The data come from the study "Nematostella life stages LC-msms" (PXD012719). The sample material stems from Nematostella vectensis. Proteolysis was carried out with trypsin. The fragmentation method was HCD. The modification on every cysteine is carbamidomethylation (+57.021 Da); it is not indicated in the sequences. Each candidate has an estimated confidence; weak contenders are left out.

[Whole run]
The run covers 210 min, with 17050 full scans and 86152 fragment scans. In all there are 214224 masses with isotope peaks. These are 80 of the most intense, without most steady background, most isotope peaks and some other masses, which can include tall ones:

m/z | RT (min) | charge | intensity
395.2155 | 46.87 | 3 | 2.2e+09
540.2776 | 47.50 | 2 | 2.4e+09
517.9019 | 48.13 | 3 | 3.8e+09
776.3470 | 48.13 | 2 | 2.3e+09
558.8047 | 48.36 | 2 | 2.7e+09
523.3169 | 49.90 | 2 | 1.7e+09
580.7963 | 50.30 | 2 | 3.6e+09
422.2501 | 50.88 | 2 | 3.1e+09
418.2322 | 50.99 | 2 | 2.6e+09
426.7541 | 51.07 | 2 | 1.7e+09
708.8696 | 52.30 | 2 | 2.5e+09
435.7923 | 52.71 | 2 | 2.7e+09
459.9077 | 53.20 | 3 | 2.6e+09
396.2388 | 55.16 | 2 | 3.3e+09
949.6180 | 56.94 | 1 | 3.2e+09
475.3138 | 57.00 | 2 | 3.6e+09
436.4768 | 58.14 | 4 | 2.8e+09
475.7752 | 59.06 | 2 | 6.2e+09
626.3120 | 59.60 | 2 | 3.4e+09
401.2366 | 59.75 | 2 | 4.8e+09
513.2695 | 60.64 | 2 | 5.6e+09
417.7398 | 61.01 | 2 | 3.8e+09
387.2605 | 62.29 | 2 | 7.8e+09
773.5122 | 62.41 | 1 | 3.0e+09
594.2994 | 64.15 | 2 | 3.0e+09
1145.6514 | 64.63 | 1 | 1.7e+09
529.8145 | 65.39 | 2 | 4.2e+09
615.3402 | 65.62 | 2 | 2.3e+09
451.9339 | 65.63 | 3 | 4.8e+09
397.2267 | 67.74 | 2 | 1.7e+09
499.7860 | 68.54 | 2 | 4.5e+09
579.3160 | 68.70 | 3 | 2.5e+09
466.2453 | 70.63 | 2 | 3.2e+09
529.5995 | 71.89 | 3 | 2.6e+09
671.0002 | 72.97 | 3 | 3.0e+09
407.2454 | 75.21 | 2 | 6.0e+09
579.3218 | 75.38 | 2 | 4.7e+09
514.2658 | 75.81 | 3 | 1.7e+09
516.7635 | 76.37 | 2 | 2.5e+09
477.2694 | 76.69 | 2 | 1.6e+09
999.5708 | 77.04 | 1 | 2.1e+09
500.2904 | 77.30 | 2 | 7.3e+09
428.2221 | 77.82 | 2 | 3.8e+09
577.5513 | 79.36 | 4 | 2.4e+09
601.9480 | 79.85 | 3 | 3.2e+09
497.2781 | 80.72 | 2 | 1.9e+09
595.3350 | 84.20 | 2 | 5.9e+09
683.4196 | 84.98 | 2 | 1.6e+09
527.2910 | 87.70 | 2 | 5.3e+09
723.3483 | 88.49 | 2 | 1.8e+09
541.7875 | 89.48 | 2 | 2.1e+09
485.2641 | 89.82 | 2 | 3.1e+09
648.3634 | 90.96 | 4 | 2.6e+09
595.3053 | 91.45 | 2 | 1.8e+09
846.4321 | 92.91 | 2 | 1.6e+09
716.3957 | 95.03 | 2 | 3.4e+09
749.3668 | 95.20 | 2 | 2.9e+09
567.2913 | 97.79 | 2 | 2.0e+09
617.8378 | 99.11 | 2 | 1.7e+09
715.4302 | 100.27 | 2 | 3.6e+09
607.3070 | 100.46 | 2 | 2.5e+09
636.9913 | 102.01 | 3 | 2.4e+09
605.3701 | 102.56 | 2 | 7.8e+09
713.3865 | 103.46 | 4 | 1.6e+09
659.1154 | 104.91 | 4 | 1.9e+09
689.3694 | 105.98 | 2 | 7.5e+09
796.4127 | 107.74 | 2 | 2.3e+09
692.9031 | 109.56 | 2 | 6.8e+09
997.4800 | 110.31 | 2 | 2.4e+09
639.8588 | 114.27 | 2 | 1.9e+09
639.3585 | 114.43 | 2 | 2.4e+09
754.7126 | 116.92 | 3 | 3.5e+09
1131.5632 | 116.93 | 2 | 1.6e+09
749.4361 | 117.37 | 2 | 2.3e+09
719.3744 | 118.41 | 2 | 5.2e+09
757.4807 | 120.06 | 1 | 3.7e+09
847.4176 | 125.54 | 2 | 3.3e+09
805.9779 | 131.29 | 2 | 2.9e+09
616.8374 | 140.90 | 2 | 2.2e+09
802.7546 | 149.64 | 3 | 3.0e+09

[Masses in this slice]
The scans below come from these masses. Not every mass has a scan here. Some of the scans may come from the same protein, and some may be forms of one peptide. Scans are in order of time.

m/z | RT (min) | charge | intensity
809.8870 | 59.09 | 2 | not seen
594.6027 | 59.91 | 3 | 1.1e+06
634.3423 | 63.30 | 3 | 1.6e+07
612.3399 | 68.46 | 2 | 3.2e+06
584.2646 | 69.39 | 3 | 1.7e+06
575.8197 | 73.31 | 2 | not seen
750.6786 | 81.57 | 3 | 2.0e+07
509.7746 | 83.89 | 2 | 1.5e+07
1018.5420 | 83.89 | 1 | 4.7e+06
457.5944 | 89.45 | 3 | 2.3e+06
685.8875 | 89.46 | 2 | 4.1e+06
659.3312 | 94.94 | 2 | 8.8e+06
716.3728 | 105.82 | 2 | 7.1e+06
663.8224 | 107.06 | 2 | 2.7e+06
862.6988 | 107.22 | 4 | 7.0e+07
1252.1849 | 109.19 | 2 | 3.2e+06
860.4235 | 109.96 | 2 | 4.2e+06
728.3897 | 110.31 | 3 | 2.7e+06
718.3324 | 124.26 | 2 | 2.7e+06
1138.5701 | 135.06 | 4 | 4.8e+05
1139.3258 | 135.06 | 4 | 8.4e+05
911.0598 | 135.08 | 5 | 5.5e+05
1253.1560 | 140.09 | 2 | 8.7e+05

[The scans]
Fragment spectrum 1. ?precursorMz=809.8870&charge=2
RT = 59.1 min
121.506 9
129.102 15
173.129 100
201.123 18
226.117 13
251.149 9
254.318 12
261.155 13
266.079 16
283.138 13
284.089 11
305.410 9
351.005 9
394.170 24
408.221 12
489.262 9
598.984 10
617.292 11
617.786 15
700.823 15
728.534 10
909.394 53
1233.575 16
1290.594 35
Top candidate: TVQGPQVDEEQFNK
Posterior probability: 90%
Peak annotations:
a(2)	173.129
y(7)	909.394
y(11)	1290.594
b(2)	201.123
y(10)	1233.575
y(1)-18	129.102
y(12)-18(2+)	700.823
int. PQ	226.117
y(2)	261.155
int. QGP	283.138
y(3)	408.221
y(10)(2+)	617.292

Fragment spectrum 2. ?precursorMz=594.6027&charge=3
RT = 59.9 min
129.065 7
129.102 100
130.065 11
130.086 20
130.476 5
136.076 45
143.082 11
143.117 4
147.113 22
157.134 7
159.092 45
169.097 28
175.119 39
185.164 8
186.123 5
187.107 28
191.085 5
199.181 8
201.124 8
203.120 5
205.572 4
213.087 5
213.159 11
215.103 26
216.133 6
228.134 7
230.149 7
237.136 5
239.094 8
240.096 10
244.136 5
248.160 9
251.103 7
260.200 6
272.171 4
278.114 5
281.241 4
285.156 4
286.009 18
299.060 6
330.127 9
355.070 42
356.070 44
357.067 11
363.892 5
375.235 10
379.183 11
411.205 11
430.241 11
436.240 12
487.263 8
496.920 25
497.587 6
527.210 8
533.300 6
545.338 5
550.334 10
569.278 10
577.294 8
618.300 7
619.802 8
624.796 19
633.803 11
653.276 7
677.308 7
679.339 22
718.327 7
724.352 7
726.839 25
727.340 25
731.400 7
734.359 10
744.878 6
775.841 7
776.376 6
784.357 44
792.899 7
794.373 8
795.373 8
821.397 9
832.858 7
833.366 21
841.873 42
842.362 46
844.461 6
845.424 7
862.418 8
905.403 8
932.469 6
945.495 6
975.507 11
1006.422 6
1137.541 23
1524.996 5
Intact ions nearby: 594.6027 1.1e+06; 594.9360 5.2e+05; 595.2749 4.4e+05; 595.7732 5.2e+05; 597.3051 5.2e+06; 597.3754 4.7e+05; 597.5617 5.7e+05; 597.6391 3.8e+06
Top candidate: VDDWESKQDGWSTTK
Posterior probability: 99%
Peak annotations:
y(1)-18	129.102
b(7)-18	842.362
imm W	159.092
y(13)(2+)	784.357
y(14)(2+)	841.873
a(2)	187.107
b(2)	215.103
y(12)(2+) 13C	727.340
y(12)(2+)	726.839
y(10)	1137.541
y(1)	147.113
y(6)	679.339
y(14)-17(2+)	833.366
y(1)-17	130.086
y(11)-18(2+)	624.796
y(4)	436.240
y(11)(2+)	633.803
y(10)(2+)	569.278
b(3)	330.127
y(2)	248.160
y(8)-17	905.403
y(7) 13C	795.373
y(7)	794.373
y(13)-17(2+)	775.841
y(12)-17(2+)	718.327
y(14)-18(2+)	832.858
y(2)-18	230.149

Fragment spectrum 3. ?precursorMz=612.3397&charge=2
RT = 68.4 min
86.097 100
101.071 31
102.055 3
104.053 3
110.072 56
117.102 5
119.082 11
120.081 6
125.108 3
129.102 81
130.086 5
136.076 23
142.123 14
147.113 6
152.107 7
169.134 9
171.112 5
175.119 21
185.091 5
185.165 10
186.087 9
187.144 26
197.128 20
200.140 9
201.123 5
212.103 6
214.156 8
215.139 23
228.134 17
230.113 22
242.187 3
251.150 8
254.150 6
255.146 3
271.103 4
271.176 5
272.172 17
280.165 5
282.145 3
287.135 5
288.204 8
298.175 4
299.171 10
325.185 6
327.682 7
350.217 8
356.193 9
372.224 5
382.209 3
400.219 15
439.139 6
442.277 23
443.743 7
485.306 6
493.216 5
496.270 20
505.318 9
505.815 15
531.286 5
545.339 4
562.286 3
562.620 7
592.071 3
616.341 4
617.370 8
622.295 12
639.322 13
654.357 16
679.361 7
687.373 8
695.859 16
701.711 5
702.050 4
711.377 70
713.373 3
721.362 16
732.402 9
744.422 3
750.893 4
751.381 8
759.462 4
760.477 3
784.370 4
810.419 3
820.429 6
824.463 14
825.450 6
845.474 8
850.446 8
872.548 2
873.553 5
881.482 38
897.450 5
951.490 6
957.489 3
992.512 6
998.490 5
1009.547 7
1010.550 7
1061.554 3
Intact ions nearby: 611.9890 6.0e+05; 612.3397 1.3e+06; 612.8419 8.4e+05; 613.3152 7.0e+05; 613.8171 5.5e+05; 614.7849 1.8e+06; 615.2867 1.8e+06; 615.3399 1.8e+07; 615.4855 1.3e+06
Top candidate: LTQGIGPDGLPR
Posterior probability: 99%
Peak annotations:
imm L/I	86.097
y(7)	711.377
y(9)	881.482
imm Q	101.071
a(2)	187.144
y(4)	442.277
b(2)	215.139
y(1)	175.119
b(2)-18	197.128
y(2)	272.172
int. GIG	228.134
y(6)	654.357
b(4)	400.219
y(8)	824.463
int. QGI	299.171
y(7)(2+)	356.193
y(6)(2+)	327.682
y(10) 13C	1010.550
y(10)	1009.547
b(3)-18	325.185
y(10)-17	992.512
a(4)	372.224
int. TQG	287.135
b(4)-18	382.209
y(2)-17	255.146

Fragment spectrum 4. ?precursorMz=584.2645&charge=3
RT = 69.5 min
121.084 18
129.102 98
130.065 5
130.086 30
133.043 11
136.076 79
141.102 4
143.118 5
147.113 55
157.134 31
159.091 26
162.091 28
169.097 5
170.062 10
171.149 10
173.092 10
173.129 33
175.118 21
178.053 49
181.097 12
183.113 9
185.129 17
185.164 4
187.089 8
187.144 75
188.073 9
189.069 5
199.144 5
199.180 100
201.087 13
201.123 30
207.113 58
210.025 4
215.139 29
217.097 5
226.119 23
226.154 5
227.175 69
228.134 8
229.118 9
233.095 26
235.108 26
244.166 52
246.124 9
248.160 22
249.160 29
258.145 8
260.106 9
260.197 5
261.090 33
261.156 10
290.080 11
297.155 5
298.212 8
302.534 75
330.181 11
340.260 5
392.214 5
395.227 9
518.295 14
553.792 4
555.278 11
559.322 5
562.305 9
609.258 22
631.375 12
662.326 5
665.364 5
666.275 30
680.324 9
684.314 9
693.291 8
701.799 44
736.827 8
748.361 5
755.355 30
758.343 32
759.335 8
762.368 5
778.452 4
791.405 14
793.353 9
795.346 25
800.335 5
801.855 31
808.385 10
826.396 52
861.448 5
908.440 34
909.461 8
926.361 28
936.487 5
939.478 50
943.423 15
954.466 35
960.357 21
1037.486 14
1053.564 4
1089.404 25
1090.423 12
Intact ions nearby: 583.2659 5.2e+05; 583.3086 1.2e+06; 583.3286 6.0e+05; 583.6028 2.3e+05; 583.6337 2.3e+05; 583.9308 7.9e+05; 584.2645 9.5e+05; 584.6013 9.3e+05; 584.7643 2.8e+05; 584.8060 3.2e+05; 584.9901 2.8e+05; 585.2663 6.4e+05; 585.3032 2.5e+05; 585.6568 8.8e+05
Top candidate: FSLANKECCMNFTK isolated at M+1
Posterior probability: 99%
Peak annotations:
y(1)-18	129.102
a(2)	207.113
y(1)	147.113
y(11)(2+)	701.799
y(12)(2+)	758.343
y(13)(2+)	801.855
y(10)(2+)	666.275
y(1)-17	130.086
b(2)	235.108
y(8)	1089.404
y(2)	248.160
y(9)(2+)	609.258
y(7)	960.357
b(3)-18	330.181
imm C(cam)	133.043
y(3)	395.227
y(13)-17(2+)	793.353
y(11)-17(2+)	693.291
y(6)	800.335
b(2)-18	217.097

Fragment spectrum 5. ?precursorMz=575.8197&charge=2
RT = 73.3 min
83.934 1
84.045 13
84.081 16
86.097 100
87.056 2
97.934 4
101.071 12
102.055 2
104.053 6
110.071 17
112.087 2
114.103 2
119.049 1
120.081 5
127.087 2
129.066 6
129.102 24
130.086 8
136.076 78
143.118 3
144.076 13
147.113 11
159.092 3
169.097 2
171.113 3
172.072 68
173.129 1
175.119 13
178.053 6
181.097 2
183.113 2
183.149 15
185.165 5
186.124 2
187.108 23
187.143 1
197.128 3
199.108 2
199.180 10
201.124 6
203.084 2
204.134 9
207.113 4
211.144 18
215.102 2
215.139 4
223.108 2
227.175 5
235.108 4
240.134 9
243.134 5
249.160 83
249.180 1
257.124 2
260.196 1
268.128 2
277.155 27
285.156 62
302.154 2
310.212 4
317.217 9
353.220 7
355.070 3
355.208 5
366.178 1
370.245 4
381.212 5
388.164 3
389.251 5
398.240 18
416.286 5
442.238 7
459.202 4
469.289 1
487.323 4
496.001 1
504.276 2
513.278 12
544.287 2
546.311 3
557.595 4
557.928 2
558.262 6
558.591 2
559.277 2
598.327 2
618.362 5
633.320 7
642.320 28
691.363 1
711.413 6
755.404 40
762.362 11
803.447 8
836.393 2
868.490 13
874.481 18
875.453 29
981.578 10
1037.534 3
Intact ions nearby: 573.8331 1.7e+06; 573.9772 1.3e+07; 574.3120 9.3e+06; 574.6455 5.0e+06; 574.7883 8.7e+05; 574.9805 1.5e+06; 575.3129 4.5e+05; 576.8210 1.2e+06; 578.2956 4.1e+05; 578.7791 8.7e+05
Top candidate: IYAGQMAVLGK
Posterior probability: 99%
Peak annotations:
imm L/I	86.097
a(2)	249.160
imm Y	136.076
b(2)	277.155
y(1)-18	129.102
y(2)-17	187.108
y(9)	874.481
imm K-17	84.081
imm Q-17	84.045
imm Q	101.071
y(1)	147.113
y(2)	204.134
y(3)	317.217
y(1)-17	130.086
y(8)	803.447
imm M	104.053
y(6)	618.362
y(4)	416.286
y(5)	487.323
y(10)	1037.534
int. AGQM	388.164
y(2)-18	186.124
int. MAV	302.154
int. AGQ	257.124

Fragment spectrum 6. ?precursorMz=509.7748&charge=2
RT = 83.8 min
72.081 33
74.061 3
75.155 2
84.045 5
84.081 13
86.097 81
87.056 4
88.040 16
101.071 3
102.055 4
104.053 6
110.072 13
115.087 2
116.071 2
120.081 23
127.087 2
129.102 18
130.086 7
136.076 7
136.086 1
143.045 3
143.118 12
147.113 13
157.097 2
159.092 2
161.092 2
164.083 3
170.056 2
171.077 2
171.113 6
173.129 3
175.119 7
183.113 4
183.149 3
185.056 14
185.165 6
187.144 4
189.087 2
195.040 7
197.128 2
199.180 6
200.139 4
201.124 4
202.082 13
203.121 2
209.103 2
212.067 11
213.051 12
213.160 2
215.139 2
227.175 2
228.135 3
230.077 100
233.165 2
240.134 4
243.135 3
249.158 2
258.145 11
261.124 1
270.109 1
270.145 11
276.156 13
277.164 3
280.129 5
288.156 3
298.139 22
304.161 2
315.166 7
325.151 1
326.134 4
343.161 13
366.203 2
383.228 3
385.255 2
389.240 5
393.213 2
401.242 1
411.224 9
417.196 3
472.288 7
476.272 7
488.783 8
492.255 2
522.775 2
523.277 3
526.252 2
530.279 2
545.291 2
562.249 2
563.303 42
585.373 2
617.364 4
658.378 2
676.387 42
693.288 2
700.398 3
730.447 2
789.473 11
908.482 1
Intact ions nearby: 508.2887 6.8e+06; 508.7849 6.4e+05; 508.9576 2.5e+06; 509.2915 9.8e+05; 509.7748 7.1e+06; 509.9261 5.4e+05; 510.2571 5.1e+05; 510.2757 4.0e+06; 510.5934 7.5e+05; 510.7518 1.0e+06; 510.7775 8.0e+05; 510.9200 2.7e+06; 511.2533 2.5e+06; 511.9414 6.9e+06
Top candidate: DNILSSIEK
Posterior probability: 99%
Peak annotations:
b(2)	230.077
imm L/I	86.097
y(5)	563.303
y(6)	676.387
y(1)-18	129.102
a(1)	88.040
imm K-17	84.081
y(1)	147.113
a(2)	202.082
y(2)	276.156
b(3)	343.161
b(2)-17	213.051
y(2)-18	258.145
b(2)-18	212.067
int. LSS-18	270.145
y(7)	789.473
a(3)	315.166
y(1)-17	130.086
y(4)	476.272
int. IL-28	199.180
imm E-18	84.045
y(3)	389.240
b(3)-17	326.134
int. NI-28	200.139
imm N	87.056
int. LS	201.124
int. LS-18	183.113
imm E	102.055
int. LSS	288.156
int. IE	243.135
int. SSIE	417.196
int. LS-28	173.129
int. NI	228.135
int. IL	227.175
y(5)-18	545.291
y(6)-18	658.378
int. IE-28	215.139
b(5)-17	526.252
b(3)-18	325.151
int. ILSS	401.242

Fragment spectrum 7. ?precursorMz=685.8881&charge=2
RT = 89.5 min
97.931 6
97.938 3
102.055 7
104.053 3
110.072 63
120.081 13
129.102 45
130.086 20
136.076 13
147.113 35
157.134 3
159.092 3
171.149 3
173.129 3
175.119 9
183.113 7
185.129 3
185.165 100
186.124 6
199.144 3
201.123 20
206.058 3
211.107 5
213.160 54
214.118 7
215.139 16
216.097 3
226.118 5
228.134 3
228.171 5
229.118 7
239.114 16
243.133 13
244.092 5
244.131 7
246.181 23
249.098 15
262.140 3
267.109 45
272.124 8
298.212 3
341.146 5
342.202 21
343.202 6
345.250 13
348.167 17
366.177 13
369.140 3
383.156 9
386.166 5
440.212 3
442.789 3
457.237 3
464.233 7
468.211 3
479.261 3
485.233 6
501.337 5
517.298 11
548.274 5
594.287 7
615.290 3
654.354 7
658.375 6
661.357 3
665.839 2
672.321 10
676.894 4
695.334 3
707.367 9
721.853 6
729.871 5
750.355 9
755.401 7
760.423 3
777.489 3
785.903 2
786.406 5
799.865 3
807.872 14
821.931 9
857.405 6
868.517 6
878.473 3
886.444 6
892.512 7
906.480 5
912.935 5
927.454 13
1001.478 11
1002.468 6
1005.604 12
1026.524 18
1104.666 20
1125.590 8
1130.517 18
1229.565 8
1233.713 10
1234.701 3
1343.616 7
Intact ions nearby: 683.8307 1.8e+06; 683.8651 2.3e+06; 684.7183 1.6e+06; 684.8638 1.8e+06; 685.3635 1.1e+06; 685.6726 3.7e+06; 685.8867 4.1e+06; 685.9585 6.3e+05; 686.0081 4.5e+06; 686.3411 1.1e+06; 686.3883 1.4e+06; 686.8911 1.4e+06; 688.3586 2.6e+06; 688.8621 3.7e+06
Top candidate: HEVLDLYGVVVK
Posterior probability: 99%
Peak annotations:
imm H	110.072
b(2)	267.109
y(1)-18	129.102
y(1)	147.113
y(2)	246.181
int. EVL	342.202
y(10)	1104.666
y(1)-17	130.086
b(9)	1026.524
b(3)-18	348.167
a(2)	239.114
b(2)-18	249.098
b(3)	366.177
b(8)	927.454
y(3)	345.250
imm Y	136.076
y(9)	1005.604
y(11)	1233.713
b(6)	707.367
b(10)	1125.590
b(5)	594.287
y(8)	892.512
b(8)(2+)	464.233
imm E	102.055
y(2)-18	228.171
y(5)	501.337
y(7)	777.489
b(4)	479.261
int. VVV	298.212

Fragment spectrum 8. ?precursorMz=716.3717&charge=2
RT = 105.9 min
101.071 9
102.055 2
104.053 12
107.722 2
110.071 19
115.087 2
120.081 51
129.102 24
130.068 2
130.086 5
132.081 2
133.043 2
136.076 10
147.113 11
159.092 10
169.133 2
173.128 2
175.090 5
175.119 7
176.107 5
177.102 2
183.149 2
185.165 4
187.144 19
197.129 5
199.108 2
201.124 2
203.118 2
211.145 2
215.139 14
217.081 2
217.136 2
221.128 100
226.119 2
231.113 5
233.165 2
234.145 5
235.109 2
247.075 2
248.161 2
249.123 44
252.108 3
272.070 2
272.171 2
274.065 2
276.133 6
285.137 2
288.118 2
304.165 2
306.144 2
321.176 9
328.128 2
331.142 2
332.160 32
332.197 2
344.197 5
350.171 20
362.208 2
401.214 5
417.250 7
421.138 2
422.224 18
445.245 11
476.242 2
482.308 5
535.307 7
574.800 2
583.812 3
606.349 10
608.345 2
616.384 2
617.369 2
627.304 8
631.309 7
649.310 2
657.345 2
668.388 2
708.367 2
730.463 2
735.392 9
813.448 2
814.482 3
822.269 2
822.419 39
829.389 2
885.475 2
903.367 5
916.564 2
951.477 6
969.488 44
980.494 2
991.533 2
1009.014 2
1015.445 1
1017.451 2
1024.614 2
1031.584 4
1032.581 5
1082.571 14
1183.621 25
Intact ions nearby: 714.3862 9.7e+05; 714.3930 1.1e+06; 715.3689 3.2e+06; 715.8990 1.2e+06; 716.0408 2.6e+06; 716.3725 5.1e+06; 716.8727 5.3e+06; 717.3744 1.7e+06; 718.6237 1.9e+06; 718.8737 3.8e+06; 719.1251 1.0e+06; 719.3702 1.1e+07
Top candidate: TFTLFSEALTSSK
Posterior probability: 99%
Peak annotations:
a(2)	221.128
imm F	120.081
y(9)	969.488
b(2)	249.123
y(8)	822.419
b(3)-18	332.160
y(11)	1183.621
y(1)-18	129.102
b(3)	350.171
int. TL-28	187.144
y(4)	422.224
y(10)	1082.571
int. TL	215.139
b(4)-18	445.245
y(1)	147.113
y(6)	606.349
y(3)	321.176
y(7)	735.392
y(5)	535.307
y(9)-18	951.477
int. TL-18	197.129
y(1)-17	130.086
int. FTL-18	344.197
y(2)	234.145
b(2)-18	231.113
imm E	102.055
int. SEA	288.118
int. SE	217.081
int. FTL	362.208
int. FS	235.109
y(9)-18(2+)	476.242

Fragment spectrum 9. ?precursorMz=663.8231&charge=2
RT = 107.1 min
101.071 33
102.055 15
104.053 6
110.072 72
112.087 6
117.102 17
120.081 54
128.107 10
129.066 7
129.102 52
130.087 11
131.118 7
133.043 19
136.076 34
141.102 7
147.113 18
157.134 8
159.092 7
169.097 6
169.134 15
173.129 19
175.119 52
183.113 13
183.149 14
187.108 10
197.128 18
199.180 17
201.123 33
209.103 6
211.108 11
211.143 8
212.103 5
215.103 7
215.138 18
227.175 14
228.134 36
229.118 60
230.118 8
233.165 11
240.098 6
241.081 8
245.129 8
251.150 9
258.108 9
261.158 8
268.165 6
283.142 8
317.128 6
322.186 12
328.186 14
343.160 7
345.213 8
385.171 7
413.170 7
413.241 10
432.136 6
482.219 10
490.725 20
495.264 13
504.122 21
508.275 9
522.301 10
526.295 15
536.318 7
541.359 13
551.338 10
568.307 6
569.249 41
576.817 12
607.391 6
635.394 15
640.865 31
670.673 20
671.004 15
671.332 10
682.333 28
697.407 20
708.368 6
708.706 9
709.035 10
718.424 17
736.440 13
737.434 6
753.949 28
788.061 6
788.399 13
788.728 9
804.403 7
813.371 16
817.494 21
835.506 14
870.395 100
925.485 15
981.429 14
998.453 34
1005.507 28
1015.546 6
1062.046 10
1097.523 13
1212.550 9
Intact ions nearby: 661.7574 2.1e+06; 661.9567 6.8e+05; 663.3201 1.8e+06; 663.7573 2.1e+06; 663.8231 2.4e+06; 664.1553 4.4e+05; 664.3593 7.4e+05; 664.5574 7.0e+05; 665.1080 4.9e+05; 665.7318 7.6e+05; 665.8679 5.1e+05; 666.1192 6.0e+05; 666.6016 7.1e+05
Top candidate: IDVQGMISCFR isolated at M+1
Posterior probability: 99%
Peak annotations:
y(7)	870.395
b(2)	229.118
imm F	120.081
y(1)	175.119
y(4)	569.249
y(8)	998.453
imm Q	101.071
a(2)	201.123
y(5)	682.333
y(8)-18(2+)	490.725
imm C(cam)	133.043
y(6)	813.371
b(3)	328.186
y(8)-17	981.429
y(9)	1097.523
y(2)	322.186
b(2)-18	211.108
y(3)	482.219
y(10)	1212.550
int. DVQ	343.160
int. QGM	317.128
imm M	104.053
imm R-17	112.087

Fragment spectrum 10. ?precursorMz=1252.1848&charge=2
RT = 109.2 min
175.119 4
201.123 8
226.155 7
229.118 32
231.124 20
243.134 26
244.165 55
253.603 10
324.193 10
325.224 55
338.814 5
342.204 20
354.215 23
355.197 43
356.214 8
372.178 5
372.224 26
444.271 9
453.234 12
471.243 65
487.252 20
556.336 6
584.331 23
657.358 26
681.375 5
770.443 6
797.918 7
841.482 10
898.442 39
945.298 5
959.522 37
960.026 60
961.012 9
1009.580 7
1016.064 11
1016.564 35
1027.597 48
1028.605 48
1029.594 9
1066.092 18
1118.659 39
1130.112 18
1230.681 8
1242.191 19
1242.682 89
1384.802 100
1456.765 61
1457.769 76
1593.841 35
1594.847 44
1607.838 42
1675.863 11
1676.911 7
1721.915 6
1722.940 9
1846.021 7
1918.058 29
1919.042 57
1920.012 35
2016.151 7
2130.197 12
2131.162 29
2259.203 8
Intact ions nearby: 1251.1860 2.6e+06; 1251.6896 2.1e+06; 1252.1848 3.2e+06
Top candidate: not identified

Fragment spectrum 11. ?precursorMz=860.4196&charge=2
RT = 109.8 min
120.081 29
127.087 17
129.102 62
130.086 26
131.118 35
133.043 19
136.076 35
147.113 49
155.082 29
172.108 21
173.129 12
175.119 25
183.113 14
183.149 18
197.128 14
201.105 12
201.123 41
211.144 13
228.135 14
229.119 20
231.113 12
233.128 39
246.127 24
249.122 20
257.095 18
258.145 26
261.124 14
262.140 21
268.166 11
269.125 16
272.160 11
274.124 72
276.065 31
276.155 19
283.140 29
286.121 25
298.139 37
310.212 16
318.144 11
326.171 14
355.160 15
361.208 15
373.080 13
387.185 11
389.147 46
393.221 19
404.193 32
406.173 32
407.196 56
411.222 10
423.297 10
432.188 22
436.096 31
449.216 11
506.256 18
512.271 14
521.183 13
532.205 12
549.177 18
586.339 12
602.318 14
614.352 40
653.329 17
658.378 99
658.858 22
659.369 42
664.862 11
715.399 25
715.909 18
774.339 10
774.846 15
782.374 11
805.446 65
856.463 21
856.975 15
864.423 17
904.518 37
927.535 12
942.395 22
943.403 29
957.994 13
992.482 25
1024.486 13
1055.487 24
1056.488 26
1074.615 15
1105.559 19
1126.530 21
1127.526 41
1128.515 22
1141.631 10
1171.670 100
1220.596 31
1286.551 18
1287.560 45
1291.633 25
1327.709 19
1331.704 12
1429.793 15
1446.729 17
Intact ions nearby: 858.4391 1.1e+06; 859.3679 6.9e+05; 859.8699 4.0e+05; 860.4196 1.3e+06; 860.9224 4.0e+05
Top candidate: LCDCPGLVFPSLVDK
Posterior probability: 90%
Peak annotations:
y(11)	1171.670
y(6)	658.378
b(2)	274.124
y(7)	805.446
y(1)-18	129.102
y(1)	147.113
b(3)	389.147
y(8)	904.518
int. CDC	436.096
imm F	120.081
y(1)-17	130.086
a(2)	246.127
y(2)	262.140
imm C(cam)	133.043
b(4)	549.177
y(13)	1446.729
y(10)	1074.615
y(3)	361.208
int. PSLVD	512.271
a(4)	521.183
y(11)(2+)	586.339
y(12)	1331.704
int. PGL	268.166

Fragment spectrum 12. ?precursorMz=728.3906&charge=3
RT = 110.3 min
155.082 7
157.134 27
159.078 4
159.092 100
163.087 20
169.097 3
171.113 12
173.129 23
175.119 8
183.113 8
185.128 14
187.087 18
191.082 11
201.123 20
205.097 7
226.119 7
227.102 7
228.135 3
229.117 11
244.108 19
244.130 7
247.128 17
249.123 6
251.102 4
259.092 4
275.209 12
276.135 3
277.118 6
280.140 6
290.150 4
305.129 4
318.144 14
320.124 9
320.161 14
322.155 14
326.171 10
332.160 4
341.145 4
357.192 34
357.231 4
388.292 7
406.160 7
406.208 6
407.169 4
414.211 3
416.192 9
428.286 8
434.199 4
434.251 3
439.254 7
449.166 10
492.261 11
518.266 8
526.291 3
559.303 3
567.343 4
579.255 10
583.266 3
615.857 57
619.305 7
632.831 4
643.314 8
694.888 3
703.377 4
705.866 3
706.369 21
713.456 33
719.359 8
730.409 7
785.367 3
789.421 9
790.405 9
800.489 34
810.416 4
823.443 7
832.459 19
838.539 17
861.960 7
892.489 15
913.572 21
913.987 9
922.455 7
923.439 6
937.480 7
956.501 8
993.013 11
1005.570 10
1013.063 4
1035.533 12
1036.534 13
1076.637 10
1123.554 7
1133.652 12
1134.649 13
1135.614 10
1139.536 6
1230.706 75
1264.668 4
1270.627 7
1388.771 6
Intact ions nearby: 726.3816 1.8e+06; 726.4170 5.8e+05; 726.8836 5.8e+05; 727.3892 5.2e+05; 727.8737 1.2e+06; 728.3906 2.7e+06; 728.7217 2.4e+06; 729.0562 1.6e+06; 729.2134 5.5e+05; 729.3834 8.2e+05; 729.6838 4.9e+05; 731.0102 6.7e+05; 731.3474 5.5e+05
Top candidate: LGWYGFAGTPGYLSPEVLKK
Posterior probability: 99%
Peak annotations:
imm W	159.092
y(11)	1230.706
y(11)(2+)	615.857
b(3)	357.192
y(7)	800.489
y(6)	713.456
int. LS-28	173.129
y(8)	913.572
int. LS	201.123
int. GW	244.108
y(16)(2+)	832.459
int. PGY	318.144
y(10) 13C	1134.649
y(10)	1133.652
y(2)	275.209
b(2)	171.113
y(19)(2+)	1035.533
int. EV	229.117
y(9)	1076.637
int. PEV	326.171
y(17)(2+)	913.987
int. LS-18	183.113
int. GF	205.097
int. PG	155.082
y(14)(2+)	730.409
int. PEVL	439.254
y(16)-18(2+)	823.443
y(3)	388.292
int. PE	227.102
y(13)	1388.771
y(6)(2+)	357.231
int. GWY	407.169
y(13)(2+)	694.888
int. GFA	276.135

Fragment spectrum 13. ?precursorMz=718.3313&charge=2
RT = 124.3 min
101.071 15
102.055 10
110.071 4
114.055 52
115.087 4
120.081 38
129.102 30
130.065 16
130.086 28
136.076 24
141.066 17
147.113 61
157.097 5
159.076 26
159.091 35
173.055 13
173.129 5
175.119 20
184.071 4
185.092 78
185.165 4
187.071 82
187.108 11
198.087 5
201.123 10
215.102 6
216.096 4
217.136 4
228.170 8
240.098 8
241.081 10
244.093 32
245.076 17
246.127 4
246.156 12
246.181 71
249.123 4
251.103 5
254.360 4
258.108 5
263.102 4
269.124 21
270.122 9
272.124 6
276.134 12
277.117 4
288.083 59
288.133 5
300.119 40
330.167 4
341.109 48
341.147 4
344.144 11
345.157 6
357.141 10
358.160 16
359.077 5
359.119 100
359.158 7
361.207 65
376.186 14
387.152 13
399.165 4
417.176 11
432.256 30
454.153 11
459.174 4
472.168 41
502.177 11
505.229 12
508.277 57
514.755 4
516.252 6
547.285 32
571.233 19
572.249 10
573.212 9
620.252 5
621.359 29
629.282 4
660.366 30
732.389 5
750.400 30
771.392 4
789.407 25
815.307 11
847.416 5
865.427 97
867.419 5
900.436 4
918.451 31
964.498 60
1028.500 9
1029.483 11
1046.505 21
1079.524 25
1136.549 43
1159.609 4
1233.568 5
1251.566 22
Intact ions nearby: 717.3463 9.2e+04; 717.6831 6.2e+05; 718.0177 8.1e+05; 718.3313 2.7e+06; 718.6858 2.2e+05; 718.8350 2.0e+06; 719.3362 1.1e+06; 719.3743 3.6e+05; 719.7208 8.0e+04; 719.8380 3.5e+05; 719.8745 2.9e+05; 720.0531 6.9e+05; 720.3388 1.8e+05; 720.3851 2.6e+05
Top candidate: (+42.01)-AADGDVDELFDVK
Posterior probability: 99%
Peak annotations:
int. ADGD	359.119
y(7)	865.427
int. AD	187.071
b(2)	185.092
y(2)	246.181
y(3)	361.207
y(1)	147.113
y(8)	964.498
int. DGD	288.083
y(4)	508.277
b(1)	114.055
y(10)	1136.549
b(5)	472.168
b(3)	300.119
imm F	120.081
int. ADG	244.093
y(1)-18	129.102
y(6)	750.400
y(5)	621.359
y(1)-17	130.086
int. AD-28	159.076
y(9)	1079.524
y(11)	1251.566
b(6)	571.233
int. DE	245.076
int. DEL	358.160
int. LFD	376.186
int. DG	173.055
int. DGDV	387.152
int. DELF	505.229
b(5)-18	454.153
b(8)	815.307
int. VDE	344.144
int. DV-28	187.108
b(4)	357.141
imm E	102.055
y(2)-18	228.170
int. DV	215.102
a(3)	272.124
a(2)	157.097
y(11)-18	1233.568
y(6)-18	732.389
y(7)-18	847.416
int. FD	263.102
int. DVDE	459.174

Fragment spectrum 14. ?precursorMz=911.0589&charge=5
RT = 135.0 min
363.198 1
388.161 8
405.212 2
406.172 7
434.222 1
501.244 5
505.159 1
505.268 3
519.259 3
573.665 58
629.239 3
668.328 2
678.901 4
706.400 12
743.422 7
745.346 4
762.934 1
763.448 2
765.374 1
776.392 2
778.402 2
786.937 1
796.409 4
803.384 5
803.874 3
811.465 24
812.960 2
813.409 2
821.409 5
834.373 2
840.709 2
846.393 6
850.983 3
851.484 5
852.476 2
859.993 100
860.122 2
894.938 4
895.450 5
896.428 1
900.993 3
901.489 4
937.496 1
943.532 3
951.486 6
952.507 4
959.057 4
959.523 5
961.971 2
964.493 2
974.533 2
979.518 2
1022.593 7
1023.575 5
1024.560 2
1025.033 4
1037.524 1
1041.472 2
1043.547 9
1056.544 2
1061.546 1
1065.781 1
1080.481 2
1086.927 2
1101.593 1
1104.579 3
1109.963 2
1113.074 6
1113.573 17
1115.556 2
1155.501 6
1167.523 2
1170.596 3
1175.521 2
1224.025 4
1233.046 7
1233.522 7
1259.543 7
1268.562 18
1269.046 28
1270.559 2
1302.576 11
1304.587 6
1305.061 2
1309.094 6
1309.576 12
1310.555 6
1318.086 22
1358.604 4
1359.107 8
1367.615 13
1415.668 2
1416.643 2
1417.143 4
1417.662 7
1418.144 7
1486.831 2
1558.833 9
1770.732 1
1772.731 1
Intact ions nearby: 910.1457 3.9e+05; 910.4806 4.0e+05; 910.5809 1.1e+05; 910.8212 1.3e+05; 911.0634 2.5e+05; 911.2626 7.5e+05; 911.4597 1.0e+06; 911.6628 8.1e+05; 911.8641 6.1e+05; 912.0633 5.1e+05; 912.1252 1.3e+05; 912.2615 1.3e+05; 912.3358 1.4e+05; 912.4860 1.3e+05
Top candidate: EYDDFEWLYHCLVTHNNIDAVVVPPLPARPLVTATAAESK
Posterior probability: 90%
Peak annotations:
y(17)(2+)	859.993
y(17)(3+)	573.665
y(16)(2+)	811.465
b(21)(2+)	1318.086
b(20)(2+)	1268.562
b(22)(2+)	1367.615
y(14)(2+)	706.400
b(21)-17(2+)	1309.576
b(22)-17(2+)	1359.107
b(20)-18(2+)	1259.543
b(19)(2+)	1233.046
b(21)-18(2+)	1309.094
y(17)-17(2+)	851.484
b(23)(2+)	1417.143
b(19)-18(2+)	1224.025
y(19)(2+)	959.057
b(22)-18(2+)	1358.604
y(5)	505.268
y(17)-18(2+)	850.983
b(17)-18(2+)	1109.963
y(8)	778.402
b(18)(2+)	1175.521
y(15)(2+)	762.934
b(4)-18	505.159
b(13)	1770.732
y(4)	434.222

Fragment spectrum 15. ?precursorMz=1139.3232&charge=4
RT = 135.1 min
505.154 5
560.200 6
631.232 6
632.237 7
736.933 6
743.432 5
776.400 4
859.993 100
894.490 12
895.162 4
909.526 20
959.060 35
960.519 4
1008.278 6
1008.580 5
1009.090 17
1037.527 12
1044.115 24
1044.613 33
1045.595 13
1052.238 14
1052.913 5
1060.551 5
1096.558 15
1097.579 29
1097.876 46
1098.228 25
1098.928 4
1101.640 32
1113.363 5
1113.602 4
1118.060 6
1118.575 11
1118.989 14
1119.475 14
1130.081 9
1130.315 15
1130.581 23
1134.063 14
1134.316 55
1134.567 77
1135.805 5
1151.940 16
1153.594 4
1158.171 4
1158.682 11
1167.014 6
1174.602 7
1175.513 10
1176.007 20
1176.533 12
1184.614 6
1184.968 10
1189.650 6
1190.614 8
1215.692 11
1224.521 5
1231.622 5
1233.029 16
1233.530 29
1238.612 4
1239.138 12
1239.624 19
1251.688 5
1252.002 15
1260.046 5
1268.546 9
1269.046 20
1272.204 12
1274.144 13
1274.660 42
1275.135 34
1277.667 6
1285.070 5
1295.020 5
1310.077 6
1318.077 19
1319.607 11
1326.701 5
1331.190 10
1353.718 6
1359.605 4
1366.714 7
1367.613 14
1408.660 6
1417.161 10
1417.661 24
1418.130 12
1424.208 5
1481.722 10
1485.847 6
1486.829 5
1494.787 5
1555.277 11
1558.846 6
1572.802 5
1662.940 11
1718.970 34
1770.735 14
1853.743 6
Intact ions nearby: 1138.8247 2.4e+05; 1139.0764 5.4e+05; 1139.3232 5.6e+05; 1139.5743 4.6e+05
Top candidate: EYDDFEWLYHCLVTHNNIDAVVVPPLPARPLVTATAAESK isolated at M+3
Posterior probability: 90%
Peak annotations:
y(17)(2+)	859.993
prec-17(4+) 13C	1134.567
prec-17(4+)	1134.316
y(19)(2+)	959.060
y(17)	1718.970
y(21)(2+) 13C	1044.613
y(22)(2+)	1101.640
b(19)(2+) 13C	1233.530
y(31)(3+)	1097.579
b(23)(2+) 13C	1417.661
y(21)(2+)	1044.115
b(18)(2+) 13C	1176.007
b(20)(2+) 13C	1269.046
y(18)(2+)	909.526
b(21)(2+)	1318.077
y(20)(2+) 13C	1009.090
y(32)(3+)	1151.940
b(19)(2+)	1233.029
b(13)	1770.735
b(17)(2+)	1118.989
b(22)(2+)	1367.613
prec-18(4+)	1134.063
y(25)(2+)	1272.204
y(23)(2+) 13C	1158.682
b(23)(2+)	1417.161
b(18)(2+)	1175.513
b(20)(2+)	1268.546
b(23)-17(2+)	1408.660
y(33)(3+)	1189.650
b(18)-17(2+)	1167.014
y(34)(3+)	1251.688
b(20)-17(2+)	1260.046
y(20)(2+)	1008.580
b(19)-17(2+)	1224.521
b(4)-18	505.154
y(23)(2+)	1158.171

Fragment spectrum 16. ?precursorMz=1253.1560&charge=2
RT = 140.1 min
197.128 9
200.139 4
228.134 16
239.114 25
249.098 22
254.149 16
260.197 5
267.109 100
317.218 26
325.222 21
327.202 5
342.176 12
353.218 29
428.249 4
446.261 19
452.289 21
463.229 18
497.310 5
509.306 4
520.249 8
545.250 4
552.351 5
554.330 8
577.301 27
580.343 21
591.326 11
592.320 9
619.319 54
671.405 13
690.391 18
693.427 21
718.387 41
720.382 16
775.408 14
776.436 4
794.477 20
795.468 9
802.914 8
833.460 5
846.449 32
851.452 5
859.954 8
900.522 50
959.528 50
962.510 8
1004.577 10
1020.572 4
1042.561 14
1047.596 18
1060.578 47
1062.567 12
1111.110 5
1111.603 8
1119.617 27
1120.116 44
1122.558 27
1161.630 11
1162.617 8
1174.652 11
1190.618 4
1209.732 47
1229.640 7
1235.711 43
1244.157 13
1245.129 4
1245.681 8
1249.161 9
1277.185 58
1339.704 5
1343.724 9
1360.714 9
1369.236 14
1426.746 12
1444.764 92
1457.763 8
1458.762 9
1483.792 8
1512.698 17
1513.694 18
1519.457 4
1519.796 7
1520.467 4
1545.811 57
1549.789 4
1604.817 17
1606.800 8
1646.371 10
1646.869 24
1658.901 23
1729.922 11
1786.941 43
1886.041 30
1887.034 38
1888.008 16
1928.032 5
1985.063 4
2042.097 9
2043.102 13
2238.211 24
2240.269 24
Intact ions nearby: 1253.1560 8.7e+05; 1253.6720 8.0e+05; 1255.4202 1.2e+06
Top candidate: HEPVGVVGAITPWNFPLLMEGLK isolated at M+1
Posterior probability: 90%
Peak annotations:
b(2)	267.109
y(12)	1444.764
y(13)	1545.811
b(6)	619.319
y(8)	900.522
b(10)	959.528
b(11)	1060.578
y(21)(2+) 13C	1120.116
y(16)	1786.941
b(7)	718.387
y(17) 13C	1887.034
b(9)	846.449
y(17)	1886.041
int. PVGV	353.218
y(21)(2+)	1119.617
y(5)	577.301
y(3)	317.218
a(2)	239.114
y(21)	2238.211
y(14)	1658.901
b(2)-18	249.098
int. PVGVV	452.289
y(4)	446.261
y(9)	1047.596
y(6)	690.391
b(4)	463.229
b(15)	1604.817
b(14)-18(2+)	720.382
int. PVG	254.149
int. VGA	228.134
b(8)	775.408
b(11)-18	1042.561
y(19) 13C	2043.102
prec-17(2+)	1244.157
y(12)-18	1426.746
y(20)-17(2+)	1062.567
y(15)	1729.922
a(6)	591.326
y(10)	1161.630
int. PV	197.128
b(13)	1343.724
y(19)	2042.097
b(14) 13C	1458.762
y(21)-17(2+) 13C	1111.603
b(14)	1457.763
b(5)	520.249
b(15)(2+)	802.914
int. VVGA	327.202
y(21)-17(2+)	1111.110
b(16)(2+)	851.452
y(2)	260.197
b(18)	1928.032
y(18)	1985.063
int. PWNF	545.250
int. PVGVVG	509.306
y(4)-18	428.249

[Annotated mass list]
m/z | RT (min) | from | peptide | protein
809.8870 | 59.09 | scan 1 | TVQGPQVDEEQFNK | Aldehyde dehydrogenase domain-containing protein (A7SJA5)
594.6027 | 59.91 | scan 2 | VDDWESKQDGWSTTK | Nicotinamide-nucleotide adenylyltransferase (A7RIM0)
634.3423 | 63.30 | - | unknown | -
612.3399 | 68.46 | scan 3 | LTQGIGPDGLPR | calcium/calmodulin-dependent protein kinase (A7RF52)
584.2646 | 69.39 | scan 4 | FSLANKECCMNFTK isolated at M+1 | PX domain-containing protein (A7SS20)
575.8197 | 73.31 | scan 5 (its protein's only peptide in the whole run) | IYAGQMAVLGK | Uncharacterized protein (A7RUK7) (rests on one peptide)
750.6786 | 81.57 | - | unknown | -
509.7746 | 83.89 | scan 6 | DNILSSIEK | Coatomer subunit epsilon (A7SPR7)
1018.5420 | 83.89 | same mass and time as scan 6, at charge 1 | DNILSSIEK | Coatomer subunit epsilon (A7SPR7)
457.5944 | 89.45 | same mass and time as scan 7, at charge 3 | HEVLDLYGVVVK | Uncharacterized protein (A7SMR4)
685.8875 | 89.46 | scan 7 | HEVLDLYGVVVK | Uncharacterized protein (A7SMR4)
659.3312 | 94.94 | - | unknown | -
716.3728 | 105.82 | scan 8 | TFTLFSEALTSSK | PX domain-containing protein (A7SS20)
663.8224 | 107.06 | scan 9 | IDVQGMISCFR isolated at M+1 | Aldehyde dehydrogenase domain-containing protein (A7SJA5)
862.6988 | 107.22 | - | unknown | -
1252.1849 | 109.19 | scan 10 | unknown | -
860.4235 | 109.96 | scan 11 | LCDCPGLVFPSLVDK | Guanine nucleotide-binding protein-like 1 (A7SBP5)
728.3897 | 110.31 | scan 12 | LGWYGFAGTPGYLSPEVLKK | calcium/calmodulin-dependent protein kinase (A7RF52)
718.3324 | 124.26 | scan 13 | (+42.01)-AADGDVDELFDVK | Coatomer subunit epsilon (A7SPR7)
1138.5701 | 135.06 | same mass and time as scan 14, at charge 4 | EYDDFEWLYHCLVTHNNIDAVVVPPLPARPLVTATAAESK | PX domain-containing protein (A7SS20)
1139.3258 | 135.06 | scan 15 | EYDDFEWLYHCLVTHNNIDAVVVPPLPARPLVTATAAESK isolated at M+3 | PX domain-containing protein (A7SS20)
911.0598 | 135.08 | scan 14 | EYDDFEWLYHCLVTHNNIDAVVVPPLPARPLVTATAAESK | PX domain-containing protein (A7SS20)
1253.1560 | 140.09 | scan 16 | HEPVGVVGAITPWNFPLLMEGLK isolated at M+1 | Aldehyde dehydrogenase domain-containing protein (A7SJA5)

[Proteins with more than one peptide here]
- Scans 1, 9 and 16: 3 peptides of Aldehyde dehydrogenase domain-containing protein (NEMVEDRAFT_v1g245626, A7SJA5). These scans cover residues 108-118, 144-166 and 327-340 of its 460 residues.
- Scans 3 and 12: 2 peptides of calcium/calmodulin-dependent protein kinase (NEMVEDRAFT_v1g157808, A7RF52). These scans cover residues 172-191 and 436-447 of its 476 residues.
- Scans 4, 8, 14 and 15: 3 peptides of PX domain-containing protein (NEMVEDRAFT_v1g247042, A7SS20). These scans cover residues 103-142, 237-250 and 286-298 of its 426 residues.
- Scans 6 and 13: 2 peptides of Coatomer subunit epsilon (NEMVEDRAFT_v1g227384, A7SPR7). These scans cover residues 2-14 and 89-97 of its 298 residues.